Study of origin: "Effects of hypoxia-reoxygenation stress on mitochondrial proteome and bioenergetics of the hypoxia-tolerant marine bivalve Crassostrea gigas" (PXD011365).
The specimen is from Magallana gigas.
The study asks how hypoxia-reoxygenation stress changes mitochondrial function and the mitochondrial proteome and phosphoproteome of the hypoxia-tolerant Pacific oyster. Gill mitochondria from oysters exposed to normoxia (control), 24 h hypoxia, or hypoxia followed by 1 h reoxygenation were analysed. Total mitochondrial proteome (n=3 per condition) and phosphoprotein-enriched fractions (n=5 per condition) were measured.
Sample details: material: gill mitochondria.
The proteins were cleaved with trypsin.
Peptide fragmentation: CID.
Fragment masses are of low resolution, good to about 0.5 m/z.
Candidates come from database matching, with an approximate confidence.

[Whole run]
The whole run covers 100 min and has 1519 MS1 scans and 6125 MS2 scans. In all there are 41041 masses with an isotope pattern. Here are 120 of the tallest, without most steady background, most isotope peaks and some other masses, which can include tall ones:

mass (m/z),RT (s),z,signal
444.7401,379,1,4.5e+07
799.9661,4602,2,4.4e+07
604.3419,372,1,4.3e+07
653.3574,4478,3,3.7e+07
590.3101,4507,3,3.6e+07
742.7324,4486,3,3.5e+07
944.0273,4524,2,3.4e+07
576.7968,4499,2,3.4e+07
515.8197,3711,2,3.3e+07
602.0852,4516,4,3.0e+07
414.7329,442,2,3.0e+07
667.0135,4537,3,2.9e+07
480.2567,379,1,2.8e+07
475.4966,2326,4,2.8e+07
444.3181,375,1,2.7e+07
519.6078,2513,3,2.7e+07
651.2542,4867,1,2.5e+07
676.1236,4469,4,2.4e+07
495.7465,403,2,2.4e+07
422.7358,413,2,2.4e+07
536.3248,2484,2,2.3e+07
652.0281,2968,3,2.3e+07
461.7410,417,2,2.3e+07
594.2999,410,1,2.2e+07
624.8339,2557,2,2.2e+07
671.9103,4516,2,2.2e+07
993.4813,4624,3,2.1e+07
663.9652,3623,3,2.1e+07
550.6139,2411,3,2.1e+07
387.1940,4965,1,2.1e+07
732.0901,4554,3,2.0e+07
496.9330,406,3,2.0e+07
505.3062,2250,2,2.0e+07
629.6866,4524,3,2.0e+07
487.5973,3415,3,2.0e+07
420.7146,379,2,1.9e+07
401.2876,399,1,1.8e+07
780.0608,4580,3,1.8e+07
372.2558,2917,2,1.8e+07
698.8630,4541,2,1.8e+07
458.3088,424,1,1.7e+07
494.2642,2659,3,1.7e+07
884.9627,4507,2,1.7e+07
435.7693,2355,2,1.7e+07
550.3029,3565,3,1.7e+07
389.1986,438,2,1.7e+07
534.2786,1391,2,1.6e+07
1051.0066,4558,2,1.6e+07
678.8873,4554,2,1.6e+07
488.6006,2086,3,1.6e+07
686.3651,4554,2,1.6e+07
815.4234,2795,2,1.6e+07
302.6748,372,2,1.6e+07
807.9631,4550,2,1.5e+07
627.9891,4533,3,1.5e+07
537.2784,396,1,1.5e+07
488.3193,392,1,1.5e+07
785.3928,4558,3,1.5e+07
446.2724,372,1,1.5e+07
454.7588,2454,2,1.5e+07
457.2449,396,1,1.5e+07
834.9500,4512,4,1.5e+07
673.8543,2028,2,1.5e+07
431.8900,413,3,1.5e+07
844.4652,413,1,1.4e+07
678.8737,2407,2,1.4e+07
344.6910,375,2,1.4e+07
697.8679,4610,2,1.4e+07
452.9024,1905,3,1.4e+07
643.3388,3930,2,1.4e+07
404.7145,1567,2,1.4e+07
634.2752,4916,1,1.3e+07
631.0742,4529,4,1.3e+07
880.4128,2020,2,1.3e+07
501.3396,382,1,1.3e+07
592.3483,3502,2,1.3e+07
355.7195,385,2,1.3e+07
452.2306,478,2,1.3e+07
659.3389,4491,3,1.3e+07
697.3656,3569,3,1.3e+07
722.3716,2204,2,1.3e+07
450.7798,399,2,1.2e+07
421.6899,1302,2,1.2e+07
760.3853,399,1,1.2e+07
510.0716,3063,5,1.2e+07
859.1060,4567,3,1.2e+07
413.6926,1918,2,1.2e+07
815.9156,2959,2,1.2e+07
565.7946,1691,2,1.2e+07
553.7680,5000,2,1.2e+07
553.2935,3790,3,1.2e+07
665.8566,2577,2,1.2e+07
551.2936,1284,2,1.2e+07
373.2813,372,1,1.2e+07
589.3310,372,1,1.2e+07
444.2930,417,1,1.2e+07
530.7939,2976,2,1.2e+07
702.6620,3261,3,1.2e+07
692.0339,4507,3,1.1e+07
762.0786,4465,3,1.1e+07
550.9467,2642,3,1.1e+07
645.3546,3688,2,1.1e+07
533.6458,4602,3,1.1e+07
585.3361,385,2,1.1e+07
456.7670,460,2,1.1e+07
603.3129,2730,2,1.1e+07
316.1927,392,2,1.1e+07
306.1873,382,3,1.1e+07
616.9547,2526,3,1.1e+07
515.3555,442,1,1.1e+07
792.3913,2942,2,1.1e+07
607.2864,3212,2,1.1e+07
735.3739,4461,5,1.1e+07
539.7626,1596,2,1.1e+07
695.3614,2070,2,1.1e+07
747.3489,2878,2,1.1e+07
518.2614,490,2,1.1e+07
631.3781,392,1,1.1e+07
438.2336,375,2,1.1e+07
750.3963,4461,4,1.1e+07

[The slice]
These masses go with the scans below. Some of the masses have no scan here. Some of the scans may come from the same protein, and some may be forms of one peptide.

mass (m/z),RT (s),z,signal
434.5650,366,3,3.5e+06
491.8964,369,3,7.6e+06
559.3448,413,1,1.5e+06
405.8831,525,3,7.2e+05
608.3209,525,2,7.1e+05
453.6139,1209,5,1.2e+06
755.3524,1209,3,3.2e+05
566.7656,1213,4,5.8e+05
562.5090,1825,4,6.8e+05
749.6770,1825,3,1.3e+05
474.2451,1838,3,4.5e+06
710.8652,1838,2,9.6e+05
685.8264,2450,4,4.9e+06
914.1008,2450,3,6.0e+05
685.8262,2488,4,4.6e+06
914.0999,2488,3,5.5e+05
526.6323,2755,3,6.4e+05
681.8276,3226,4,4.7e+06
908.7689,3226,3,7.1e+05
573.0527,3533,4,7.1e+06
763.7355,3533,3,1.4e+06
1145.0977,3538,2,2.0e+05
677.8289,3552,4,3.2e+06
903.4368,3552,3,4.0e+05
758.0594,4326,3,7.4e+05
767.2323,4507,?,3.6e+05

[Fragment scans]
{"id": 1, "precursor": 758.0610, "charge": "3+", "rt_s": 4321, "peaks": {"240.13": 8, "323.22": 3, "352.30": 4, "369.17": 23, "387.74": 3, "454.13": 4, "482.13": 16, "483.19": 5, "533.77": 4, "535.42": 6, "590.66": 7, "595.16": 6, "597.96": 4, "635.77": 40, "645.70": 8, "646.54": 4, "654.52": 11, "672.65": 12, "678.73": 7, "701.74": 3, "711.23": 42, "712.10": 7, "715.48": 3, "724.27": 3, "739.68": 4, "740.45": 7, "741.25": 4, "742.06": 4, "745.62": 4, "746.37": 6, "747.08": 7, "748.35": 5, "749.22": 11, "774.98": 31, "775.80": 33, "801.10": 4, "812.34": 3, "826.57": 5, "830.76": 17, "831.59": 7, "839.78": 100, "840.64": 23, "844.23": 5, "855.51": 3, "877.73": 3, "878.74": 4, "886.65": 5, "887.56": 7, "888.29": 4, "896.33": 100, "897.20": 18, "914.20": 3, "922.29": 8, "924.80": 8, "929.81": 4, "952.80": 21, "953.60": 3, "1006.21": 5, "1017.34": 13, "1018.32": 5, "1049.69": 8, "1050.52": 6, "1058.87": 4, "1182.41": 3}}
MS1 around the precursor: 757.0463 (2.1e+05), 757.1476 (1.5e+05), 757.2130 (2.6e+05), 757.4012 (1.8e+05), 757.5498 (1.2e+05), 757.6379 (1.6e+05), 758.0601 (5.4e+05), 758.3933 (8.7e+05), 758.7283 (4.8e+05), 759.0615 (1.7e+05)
Labelled peaks: 654.52 y10++ | 711.23 y11++ | 774.98 y12++ | 839.78 y13++ | 896.33 y14++ | 952.80 y15++ | 635.77 y15+++ | 1017.34 y16++ | 240.13 b2 | 369.17 b3 | 482.13 b4 | 724.27 b6 | 672.65 y16-H2O+++ | 830.76 y13-H2O++ or y13-NH3++ | 483.19 b4 iso1
Candidate peptides: {"(pyro)-QQELLEKLQLYEEENARR": 0.99}
Protein: Radixin (CGI_10017309, K1PUJ1, Magallana gigas)

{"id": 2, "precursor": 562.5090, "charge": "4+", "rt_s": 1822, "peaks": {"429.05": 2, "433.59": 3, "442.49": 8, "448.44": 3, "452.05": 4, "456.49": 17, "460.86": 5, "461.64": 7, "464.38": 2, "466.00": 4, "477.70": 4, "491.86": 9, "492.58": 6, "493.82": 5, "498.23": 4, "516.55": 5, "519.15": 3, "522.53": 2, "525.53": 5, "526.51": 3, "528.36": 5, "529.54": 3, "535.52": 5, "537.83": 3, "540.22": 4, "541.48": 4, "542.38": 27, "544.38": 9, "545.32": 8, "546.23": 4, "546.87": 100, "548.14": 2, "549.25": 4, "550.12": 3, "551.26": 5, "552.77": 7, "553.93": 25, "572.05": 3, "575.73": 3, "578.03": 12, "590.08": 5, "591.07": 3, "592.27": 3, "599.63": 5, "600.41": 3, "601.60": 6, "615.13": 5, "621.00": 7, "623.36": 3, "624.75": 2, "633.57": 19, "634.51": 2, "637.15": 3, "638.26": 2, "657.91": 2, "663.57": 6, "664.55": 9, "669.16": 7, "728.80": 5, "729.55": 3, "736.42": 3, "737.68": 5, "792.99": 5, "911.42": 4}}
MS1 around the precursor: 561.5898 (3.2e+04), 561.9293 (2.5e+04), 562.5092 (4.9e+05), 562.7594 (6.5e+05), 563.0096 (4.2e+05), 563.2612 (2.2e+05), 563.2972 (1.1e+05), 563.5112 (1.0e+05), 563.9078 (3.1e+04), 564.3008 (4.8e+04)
Labelled peaks: 592.27 y5 | 633.57 y11++ | 578.03 y15+++ | 911.42 b7 | 456.49 b7++ | 664.55 b11++ | 546.87 b14-H2O+++ | 491.86 b8++ or y13+++
Candidate peptides: {"(pyro)-QFEETRHASEEEKAQM(ox)AAR": 0.99}
Protein: Radixin (CGI_10017309, K1PUJ1, Magallana gigas)

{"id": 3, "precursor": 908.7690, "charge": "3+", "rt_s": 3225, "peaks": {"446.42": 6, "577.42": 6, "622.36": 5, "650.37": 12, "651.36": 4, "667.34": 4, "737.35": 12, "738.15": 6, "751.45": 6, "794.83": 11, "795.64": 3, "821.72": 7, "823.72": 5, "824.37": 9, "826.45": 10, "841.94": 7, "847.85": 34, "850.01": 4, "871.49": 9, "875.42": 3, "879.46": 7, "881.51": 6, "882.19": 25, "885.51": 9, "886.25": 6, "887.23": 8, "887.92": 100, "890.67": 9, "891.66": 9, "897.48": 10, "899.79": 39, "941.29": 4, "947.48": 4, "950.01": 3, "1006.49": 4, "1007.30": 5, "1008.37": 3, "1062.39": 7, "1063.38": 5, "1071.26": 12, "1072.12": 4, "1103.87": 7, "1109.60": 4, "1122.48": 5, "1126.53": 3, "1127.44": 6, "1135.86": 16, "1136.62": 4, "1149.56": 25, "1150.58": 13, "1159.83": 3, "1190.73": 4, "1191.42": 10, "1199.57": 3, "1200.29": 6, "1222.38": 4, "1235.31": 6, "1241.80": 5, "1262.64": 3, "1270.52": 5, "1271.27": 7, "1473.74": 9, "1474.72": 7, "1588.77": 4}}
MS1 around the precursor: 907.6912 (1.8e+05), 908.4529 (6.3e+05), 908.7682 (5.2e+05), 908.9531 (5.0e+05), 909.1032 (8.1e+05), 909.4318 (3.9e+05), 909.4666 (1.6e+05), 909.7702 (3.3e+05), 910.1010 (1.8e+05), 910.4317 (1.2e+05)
Labelled peaks: 622.36 y5 | 751.45 y6 | 879.46 y7 | 1122.48 y9 | 885.51 y15++ | 950.01 y16++ | 1006.49 y17++ | 1071.26 y18++ | 1135.86 y19++ | 1199.57 y20++ | 1270.52 y22++ | 847.85 y22+++ | 871.49 y23+++ | 826.45 b8
Candidate peptides: {"LAAAQEEIEKSMSTLNEKENEM(ox)GR": 0.99}
Protein: Radixin (CGI_10017309, K1PUJ1, Magallana gigas)

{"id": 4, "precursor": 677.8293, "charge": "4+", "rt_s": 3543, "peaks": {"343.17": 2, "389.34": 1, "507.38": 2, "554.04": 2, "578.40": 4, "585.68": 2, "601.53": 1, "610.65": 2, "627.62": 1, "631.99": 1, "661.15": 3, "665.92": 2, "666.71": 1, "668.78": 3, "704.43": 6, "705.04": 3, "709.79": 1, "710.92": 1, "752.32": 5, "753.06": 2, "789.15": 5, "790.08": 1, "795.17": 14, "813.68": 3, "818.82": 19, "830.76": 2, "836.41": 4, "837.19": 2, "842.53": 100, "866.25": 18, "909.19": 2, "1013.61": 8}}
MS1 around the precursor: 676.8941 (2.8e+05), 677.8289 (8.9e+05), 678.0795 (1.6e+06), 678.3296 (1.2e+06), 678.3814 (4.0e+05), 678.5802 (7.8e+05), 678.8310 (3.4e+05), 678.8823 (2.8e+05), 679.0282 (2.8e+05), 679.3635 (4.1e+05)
Labelled peaks: 661.15 y11++ | 704.43 y12++ | 813.68 y14++ | 752.32 y19+++ | 795.17 y20+++ | 818.82 y21+++ | 842.53 y22+++
Candidate peptides: {"LAAAQEEIEKSMSTLNEKENEMGR": 0.90}
Protein: Radixin (CGI_10017309, K1PUJ1, Magallana gigas)

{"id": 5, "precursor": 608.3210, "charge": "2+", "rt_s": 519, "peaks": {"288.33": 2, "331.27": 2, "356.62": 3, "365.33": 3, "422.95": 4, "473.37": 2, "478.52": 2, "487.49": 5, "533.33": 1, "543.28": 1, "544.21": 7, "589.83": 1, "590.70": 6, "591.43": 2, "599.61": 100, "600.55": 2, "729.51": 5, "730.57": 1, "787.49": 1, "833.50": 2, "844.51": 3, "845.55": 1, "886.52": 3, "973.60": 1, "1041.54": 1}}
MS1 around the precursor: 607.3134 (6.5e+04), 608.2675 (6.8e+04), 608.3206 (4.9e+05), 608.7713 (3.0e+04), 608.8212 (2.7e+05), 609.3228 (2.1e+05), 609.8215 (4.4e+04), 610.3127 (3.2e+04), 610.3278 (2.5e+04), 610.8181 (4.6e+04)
Labelled peaks: 288.33 y2 | 473.37 y4 | 729.51 y6 | 365.33 y6++ | 844.51 y7 | 422.95 y7++ | 487.49 y8++ | 1041.54 b9 | 478.52 y8-H2O++ | 599.61 p-H2O++ | 730.57 y6 iso1 | 845.55 y7 iso1
Candidate peptides: {"ELEDQQGKIR": 0.99}
Protein: Radixin (CGI_10017309, K1PUJ1, Magallana gigas)

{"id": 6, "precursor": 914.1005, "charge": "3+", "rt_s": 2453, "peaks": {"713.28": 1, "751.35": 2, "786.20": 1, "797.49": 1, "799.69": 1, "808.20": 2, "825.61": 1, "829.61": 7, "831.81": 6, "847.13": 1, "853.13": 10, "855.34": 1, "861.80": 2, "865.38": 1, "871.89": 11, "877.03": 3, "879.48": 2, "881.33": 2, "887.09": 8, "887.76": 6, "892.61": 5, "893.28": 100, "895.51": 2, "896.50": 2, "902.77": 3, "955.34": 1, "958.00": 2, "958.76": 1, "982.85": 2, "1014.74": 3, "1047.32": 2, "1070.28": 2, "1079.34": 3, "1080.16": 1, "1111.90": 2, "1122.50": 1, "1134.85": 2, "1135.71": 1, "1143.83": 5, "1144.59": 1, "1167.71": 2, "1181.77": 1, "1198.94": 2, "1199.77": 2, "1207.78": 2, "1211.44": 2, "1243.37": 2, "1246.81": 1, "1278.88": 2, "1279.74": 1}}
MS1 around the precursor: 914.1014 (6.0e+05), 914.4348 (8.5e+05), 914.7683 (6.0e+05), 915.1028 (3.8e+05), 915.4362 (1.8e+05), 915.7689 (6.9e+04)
Relative to scan 3, the neutral mass is about 15.99 Da heavier. Recurring here: that scan's y7. Shifted by that mass, divided by the ion's charge: scan 3's y15++ to 893.28, y17++ to 1014.74, y18++ to 1079.34, y19++ to 1143.83, y22++ to 1278.88.
Labelled peaks: 879.48 y7 | 829.61 y14++ | 893.28 y15++ | 1014.74 y17++ | 1079.34 y18++ | 1143.83 y19++ | 1278.88 y22++ | 853.13 y22+++
Candidate peptides: {"LAAAQEEIEKSM(ox)STLNEKENEM(ox)GR": 0.99}
Protein: Radixin (CGI_10017309, K1PUJ1, Magallana gigas)

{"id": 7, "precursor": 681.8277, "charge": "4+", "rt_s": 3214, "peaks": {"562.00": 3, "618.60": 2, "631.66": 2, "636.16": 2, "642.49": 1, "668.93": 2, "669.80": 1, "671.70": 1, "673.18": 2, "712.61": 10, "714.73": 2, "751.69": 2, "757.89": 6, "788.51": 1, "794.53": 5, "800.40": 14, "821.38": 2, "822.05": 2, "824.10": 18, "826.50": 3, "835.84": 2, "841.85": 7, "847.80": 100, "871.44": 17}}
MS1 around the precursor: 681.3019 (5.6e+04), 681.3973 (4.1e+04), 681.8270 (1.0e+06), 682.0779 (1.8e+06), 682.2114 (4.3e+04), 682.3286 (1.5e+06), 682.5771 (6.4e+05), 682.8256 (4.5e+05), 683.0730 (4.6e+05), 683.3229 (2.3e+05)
Same neutral mass as scan 3, at another charge and at about the same time. Recurring here: that scan's b8, y22+++ and y23+++.
Labelled peaks: 562.00 y9++ | 712.61 y12++ | 821.38 y14++ | 800.40 y20+++ | 824.10 y21+++ | 847.80 y22+++ | 871.44 y23+++ | 826.50 b8
Candidate peptides: {"LAAAQEEIEKSMSTLNEKENEM(ox)GR": 0.90, "LAAAQEEIEKSM(ox)STLNEKENEMGR": 0.10}
The peaks do not settle the modification site.
Protein: Radixin (CGI_10017309, K1PUJ1, Magallana gigas)

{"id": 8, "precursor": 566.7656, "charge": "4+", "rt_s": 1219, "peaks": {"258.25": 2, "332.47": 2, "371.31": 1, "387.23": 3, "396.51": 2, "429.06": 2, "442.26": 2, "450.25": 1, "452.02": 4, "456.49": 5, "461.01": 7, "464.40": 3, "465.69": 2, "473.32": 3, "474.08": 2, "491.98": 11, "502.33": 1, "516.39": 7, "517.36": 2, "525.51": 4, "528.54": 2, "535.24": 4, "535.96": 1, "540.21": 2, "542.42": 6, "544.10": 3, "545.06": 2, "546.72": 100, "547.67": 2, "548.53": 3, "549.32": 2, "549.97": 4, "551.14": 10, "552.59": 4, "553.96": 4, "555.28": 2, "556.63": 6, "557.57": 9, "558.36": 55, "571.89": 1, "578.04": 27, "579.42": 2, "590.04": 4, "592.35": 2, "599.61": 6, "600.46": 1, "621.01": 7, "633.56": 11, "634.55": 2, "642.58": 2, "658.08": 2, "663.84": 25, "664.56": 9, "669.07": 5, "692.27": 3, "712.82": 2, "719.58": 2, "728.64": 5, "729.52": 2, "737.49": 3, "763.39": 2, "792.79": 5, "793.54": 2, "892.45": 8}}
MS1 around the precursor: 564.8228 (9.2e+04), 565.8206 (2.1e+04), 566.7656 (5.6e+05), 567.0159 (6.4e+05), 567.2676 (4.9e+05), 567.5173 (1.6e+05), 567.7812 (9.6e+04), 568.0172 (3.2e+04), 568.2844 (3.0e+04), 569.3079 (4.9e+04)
Labelled peaks: 633.56 y11++ | 578.04 y15+++ | 558.36 b14+++ | 491.98 b12+++ or y13+++ | 663.84 y17+++ or b11-H2O++
Candidate peptides: {"QFEETRHASEEEKAQM(ox)AAR": 0.99}
Protein: Radixin (CGI_10017309, K1PUJ1, Magallana gigas)

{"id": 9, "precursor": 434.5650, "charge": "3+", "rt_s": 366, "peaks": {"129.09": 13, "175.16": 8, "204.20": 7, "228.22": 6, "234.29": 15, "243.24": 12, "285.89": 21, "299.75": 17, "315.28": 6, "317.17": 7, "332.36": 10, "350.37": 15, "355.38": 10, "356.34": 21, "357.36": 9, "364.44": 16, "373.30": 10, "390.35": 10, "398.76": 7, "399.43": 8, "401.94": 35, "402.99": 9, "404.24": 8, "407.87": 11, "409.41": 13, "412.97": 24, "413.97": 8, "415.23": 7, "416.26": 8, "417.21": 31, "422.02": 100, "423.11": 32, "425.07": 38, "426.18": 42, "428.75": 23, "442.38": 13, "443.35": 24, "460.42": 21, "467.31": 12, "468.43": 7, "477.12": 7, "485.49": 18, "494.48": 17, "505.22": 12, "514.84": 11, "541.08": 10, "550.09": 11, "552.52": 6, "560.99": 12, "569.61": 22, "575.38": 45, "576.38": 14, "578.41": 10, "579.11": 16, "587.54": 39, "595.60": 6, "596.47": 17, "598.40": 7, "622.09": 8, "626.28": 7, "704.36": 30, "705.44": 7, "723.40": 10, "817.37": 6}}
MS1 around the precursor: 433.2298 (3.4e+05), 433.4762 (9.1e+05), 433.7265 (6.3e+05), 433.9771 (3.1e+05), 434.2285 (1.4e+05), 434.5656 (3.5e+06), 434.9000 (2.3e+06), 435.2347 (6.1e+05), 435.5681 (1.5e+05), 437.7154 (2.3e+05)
Labelled peaks: 204.20 y2 | 332.36 y3 | 460.42 y4 | 575.38 y5 | 704.36 y6 | 817.37 y7 | 409.41 y7++ | 228.22 b2 | 356.34 b3 | 598.40 b5 | 299.75 b5++ | 364.44 b6++ | 422.02 b7++ | 550.09 b9++ | 578.41 b10++ | 315.28 y3-NH3 | 443.35 y4-NH3 | 467.31 b4-H2O | 355.38 b6-H2O++ | 412.97 b7-H2O++ | 243.24 b4++ or b6+++ | 428.75 p-H2O+++ | 576.38 y5 iso1 | 705.44 y6 iso1
Candidate peptides: {"RAKELEDQQGK": 0.99}
Protein: Radixin (CGI_10017309, K1PUJ1, Magallana gigas)

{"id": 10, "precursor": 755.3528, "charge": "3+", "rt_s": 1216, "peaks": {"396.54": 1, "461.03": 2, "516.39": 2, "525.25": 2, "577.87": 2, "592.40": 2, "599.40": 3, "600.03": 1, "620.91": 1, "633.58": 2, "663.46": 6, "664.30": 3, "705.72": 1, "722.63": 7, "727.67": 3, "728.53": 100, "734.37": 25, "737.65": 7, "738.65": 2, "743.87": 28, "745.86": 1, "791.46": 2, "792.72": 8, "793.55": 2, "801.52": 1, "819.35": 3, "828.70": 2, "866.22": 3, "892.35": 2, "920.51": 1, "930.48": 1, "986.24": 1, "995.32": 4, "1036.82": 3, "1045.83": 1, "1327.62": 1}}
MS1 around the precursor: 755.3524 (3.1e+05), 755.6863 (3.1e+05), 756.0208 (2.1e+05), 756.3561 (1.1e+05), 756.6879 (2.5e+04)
Labelled peaks: 663.46 y6 | 525.25 y9++ | 866.22 y15++ | 577.87 y15+++ | 995.32 y17++ | 599.40 b10-H2O++ | 792.72 b13-H2O++ | 728.53 b12-H2O++ or y13-H2O++ | 664.30 y6 iso1
Candidate peptides: {"QFEETRHASEEEKAQM(ox)AAR": 0.99}
Protein: Radixin (CGI_10017309, K1PUJ1, Magallana gigas)

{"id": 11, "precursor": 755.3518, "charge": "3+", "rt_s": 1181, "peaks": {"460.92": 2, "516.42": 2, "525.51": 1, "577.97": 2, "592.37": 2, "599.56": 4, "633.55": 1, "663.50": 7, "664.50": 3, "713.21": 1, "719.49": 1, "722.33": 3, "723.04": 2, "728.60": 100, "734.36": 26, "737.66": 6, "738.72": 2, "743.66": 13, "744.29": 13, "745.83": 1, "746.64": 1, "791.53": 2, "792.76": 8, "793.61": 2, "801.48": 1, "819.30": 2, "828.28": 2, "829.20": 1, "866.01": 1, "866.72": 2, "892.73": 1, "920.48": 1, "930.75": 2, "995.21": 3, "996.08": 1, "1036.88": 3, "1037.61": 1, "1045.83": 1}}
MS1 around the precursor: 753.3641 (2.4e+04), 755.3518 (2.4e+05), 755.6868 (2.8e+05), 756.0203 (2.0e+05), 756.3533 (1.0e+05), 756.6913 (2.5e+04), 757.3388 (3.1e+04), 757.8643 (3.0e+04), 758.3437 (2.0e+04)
The same precursor as scan 10. Recurring here: scan 10's y6, y15+++ and y17++.
Labelled peaks: 592.37 y5 | 663.50 y6 | 577.97 y15+++ | 995.21 y17++ | 599.56 b10-H2O++ | 728.60 b12-H2O++ or y13-H2O++ | 664.50 y6 iso1
Candidate peptides: {"QFEETRHASEEEKAQM(ox)AAR": 0.99}
Protein: Radixin (CGI_10017309, K1PUJ1, Magallana gigas)

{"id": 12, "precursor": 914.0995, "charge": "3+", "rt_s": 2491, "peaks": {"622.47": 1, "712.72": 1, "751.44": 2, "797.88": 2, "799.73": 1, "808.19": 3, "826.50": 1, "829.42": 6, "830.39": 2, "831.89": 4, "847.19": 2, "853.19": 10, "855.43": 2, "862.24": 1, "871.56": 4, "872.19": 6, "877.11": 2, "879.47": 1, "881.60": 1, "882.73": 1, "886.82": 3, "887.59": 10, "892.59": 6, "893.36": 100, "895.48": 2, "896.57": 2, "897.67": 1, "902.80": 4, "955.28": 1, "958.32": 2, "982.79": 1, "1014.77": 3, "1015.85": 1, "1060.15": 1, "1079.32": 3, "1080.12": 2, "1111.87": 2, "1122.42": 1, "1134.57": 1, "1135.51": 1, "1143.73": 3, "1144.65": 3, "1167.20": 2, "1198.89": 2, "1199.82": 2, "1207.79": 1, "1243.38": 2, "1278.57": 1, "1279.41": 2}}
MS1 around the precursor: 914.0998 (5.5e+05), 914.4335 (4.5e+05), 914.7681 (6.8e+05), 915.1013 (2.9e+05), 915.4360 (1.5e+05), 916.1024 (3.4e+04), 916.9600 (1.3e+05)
The same precursor as scan 6. The peaks in common include scan 6's y15++, y17++, y18++, y19++ and y22+++.
Labelled peaks: 893.36 y15++ | 1014.77 y17++ | 1079.32 y18++ | 1143.73 y19++ | 853.19 y22+++
Candidate peptides: {"LAAAQEEIEKSM(ox)STLNEKENEM(ox)GR": 0.99}
Protein: Radixin (CGI_10017309, K1PUJ1, Magallana gigas)

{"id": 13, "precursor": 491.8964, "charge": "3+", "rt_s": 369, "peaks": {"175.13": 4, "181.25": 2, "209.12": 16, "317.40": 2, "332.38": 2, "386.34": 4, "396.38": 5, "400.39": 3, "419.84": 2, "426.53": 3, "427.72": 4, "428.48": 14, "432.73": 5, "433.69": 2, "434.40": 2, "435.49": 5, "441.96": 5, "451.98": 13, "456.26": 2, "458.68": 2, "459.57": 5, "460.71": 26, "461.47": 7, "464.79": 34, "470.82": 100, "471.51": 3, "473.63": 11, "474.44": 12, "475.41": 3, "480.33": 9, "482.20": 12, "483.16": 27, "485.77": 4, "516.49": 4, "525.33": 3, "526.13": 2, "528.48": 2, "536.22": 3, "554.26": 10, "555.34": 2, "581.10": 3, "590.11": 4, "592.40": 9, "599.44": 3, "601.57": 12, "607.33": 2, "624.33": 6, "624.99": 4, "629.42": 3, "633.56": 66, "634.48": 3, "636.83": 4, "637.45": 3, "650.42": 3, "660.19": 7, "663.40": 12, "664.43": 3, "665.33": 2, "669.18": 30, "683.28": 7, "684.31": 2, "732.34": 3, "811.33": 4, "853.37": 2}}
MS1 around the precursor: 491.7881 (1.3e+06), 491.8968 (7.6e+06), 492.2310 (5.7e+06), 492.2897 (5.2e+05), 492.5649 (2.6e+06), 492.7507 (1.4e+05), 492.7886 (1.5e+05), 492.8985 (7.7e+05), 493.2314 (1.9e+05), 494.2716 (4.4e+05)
Labelled peaks: 175.13 y1 | 592.40 y5 | 663.40 y6 | 396.38 y7++ | 460.71 y8++ | 525.33 y9++ | 633.56 y11++ | 669.18 y12++ | 209.12 b2 | 554.26 b5 | 683.28 b6 | 811.33 b7 | 650.42 b12++ | 451.98 y8-H2O++ | 536.22 b5-H2O | 555.34 b5 iso1 | 664.43 y6 iso1 | 684.31 b6 iso1
Candidate peptides: {"HASEEEKAQM(ox)AAR": 0.99}
Protein: Radixin (CGI_10017309, K1PUJ1, Magallana gigas)

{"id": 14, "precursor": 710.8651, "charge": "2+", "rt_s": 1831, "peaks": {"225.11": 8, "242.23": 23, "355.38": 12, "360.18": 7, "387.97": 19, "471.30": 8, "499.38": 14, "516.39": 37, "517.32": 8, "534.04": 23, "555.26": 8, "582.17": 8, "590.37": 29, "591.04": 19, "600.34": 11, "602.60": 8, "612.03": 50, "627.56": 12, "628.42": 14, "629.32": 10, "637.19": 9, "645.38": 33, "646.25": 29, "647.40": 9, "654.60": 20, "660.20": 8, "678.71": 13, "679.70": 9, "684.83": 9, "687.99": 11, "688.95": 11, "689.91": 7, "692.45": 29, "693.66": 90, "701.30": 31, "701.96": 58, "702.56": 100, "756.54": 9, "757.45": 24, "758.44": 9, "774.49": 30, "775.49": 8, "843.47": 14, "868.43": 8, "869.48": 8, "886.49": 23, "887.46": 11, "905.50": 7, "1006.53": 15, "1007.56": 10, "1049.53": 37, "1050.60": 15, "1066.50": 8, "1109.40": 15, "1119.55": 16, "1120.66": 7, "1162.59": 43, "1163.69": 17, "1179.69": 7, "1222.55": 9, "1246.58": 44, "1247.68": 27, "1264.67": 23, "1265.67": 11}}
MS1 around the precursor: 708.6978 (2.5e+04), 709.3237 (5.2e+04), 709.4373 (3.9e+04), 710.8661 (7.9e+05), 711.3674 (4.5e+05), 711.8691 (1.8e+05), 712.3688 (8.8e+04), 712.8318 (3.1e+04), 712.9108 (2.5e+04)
Labelled peaks: 516.39 y4 | 645.38 y5 | 774.49 y6 | 387.97 y6++ | 1066.50 y8 | 534.04 y8++ | 1179.69 y9 | 590.37 y9++ | 654.60 y10++ | 242.23 b2 | 355.38 b3 | 905.50 b7 | 1246.58 b10 | 499.38 y4-NH3 | 628.42 y5-NH3 | 757.45 y6-NH3 | 886.49 y7-NH3 | 1049.53 y8-NH3 | 1162.59 y9-NH3 | 225.11 b2-NH3 | 701.96 p-H2O++ | 517.32 y4 iso1 | 775.49 y6 iso1 | 1050.60 y8-NH3 iso1 | 1163.69 y9-NH3 iso1 | 1247.68 b10 iso1
Candidate peptides: {"LQLYEEENARR": 0.99}
Protein: Radixin (CGI_10017309, K1PUJ1, Magallana gigas)

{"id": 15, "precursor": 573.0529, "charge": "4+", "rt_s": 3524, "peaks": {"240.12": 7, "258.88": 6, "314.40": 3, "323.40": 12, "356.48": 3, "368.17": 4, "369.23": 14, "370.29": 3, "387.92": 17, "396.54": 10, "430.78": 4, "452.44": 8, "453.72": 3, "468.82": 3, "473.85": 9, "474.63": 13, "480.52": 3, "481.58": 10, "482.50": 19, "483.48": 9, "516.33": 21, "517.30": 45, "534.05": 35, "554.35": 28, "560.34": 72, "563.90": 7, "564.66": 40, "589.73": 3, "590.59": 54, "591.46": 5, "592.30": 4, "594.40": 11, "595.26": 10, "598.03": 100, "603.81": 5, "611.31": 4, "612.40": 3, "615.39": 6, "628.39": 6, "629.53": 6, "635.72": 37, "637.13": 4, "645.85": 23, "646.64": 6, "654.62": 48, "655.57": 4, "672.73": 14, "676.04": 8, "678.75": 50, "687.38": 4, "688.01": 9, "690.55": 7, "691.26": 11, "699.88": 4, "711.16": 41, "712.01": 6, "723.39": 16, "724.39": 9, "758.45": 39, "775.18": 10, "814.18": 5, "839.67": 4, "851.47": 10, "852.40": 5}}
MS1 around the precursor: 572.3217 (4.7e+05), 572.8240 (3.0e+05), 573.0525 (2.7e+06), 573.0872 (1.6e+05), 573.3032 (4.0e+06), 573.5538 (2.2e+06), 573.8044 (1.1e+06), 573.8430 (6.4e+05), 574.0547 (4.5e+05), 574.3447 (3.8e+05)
Against scan 1, the neutral mass is about 17.02 Da heavier. The peaks in common include that scan's y10++, y11++, y12++, y13++ and y15+++.
Labelled peaks: 516.33 y4 | 323.40 y5++ | 452.44 y7++ | 534.05 y8++ | 590.59 y9++ | 654.62 y10++ | 711.16 y11++ | 474.63 y11+++ | 775.18 y12++ | 517.30 y12+++ | 839.67 y13++ | 560.34 y13+++ | 598.03 y14+++ | 635.72 y15+++ | 678.75 y16+++ | 758.45 b12++ | 240.12 b2-NH3 | 368.17 b3-H2O | 369.23 b3-NH3 | 594.40 b5-H2O | 723.39 b6-H2O | 851.47 b7-H2O | 387.92 y6++ or y9-H2O+++ | 370.29 b3-NH3 iso1
Candidate peptides: {"QQELLEKLQLYEEENARR": 0.99}
Protein: Radixin (CGI_10017309, K1PUJ1, Magallana gigas)

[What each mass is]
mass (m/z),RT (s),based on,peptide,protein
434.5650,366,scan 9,RAKELEDQQGK,Radixin (K1PUJ1)
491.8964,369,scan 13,HASEEEKAQM(ox)AAR,Radixin (K1PUJ1)
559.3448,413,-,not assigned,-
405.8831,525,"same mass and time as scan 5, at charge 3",ELEDQQGKIR,Radixin (K1PUJ1)
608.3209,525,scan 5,ELEDQQGKIR,Radixin (K1PUJ1)
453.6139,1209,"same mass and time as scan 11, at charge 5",QFEETRHASEEEKAQM(ox)AAR,Radixin (K1PUJ1)
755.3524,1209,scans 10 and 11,QFEETRHASEEEKAQM(ox)AAR,Radixin (K1PUJ1)
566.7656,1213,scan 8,QFEETRHASEEEKAQM(ox)AAR,Radixin (K1PUJ1)
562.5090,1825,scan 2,(pyro)-QFEETRHASEEEKAQM(ox)AAR,Radixin (K1PUJ1)
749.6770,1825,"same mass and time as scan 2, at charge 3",(pyro)-QFEETRHASEEEKAQM(ox)AAR,Radixin (K1PUJ1)
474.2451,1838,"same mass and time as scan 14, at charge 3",LQLYEEENARR,Radixin (K1PUJ1)
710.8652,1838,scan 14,LQLYEEENARR,Radixin (K1PUJ1)
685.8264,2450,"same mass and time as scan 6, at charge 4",LAAAQEEIEKSM(ox)STLNEKENEM(ox)GR,Radixin (K1PUJ1)
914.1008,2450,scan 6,LAAAQEEIEKSM(ox)STLNEKENEM(ox)GR,Radixin (K1PUJ1)
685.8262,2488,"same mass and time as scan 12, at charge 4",LAAAQEEIEKSM(ox)STLNEKENEM(ox)GR,Radixin (K1PUJ1)
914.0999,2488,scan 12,LAAAQEEIEKSM(ox)STLNEKENEM(ox)GR,Radixin (K1PUJ1)
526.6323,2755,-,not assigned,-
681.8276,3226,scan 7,LAAAQEEIEKSMSTLNEKENEM(ox)GR (site uncertain),Radixin (K1PUJ1)
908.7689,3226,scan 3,LAAAQEEIEKSMSTLNEKENEM(ox)GR,Radixin (K1PUJ1)
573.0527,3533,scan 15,QQELLEKLQLYEEENARR,Radixin (K1PUJ1)
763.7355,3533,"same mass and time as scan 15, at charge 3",QQELLEKLQLYEEENARR,Radixin (K1PUJ1)
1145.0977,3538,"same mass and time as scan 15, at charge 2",QQELLEKLQLYEEENARR,Radixin (K1PUJ1)
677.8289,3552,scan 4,LAAAQEEIEKSMSTLNEKENEMGR,Radixin (K1PUJ1)
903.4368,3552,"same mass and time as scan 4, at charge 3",LAAAQEEIEKSMSTLNEKENEMGR,Radixin (K1PUJ1)
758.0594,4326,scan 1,(pyro)-QQELLEKLQLYEEENARR,Radixin (K1PUJ1)
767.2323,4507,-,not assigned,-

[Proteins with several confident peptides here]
- Scans 1, 2, 3, 4, 5, 6, 7, 8, 9, 10, 11, 12, 13, 14 and 15: 7 peptides of Radixin (CGI_10017309, K1PUJ1, Magallana gigas). These scans cover residues 354-383 and 412-454 of its 588 residues.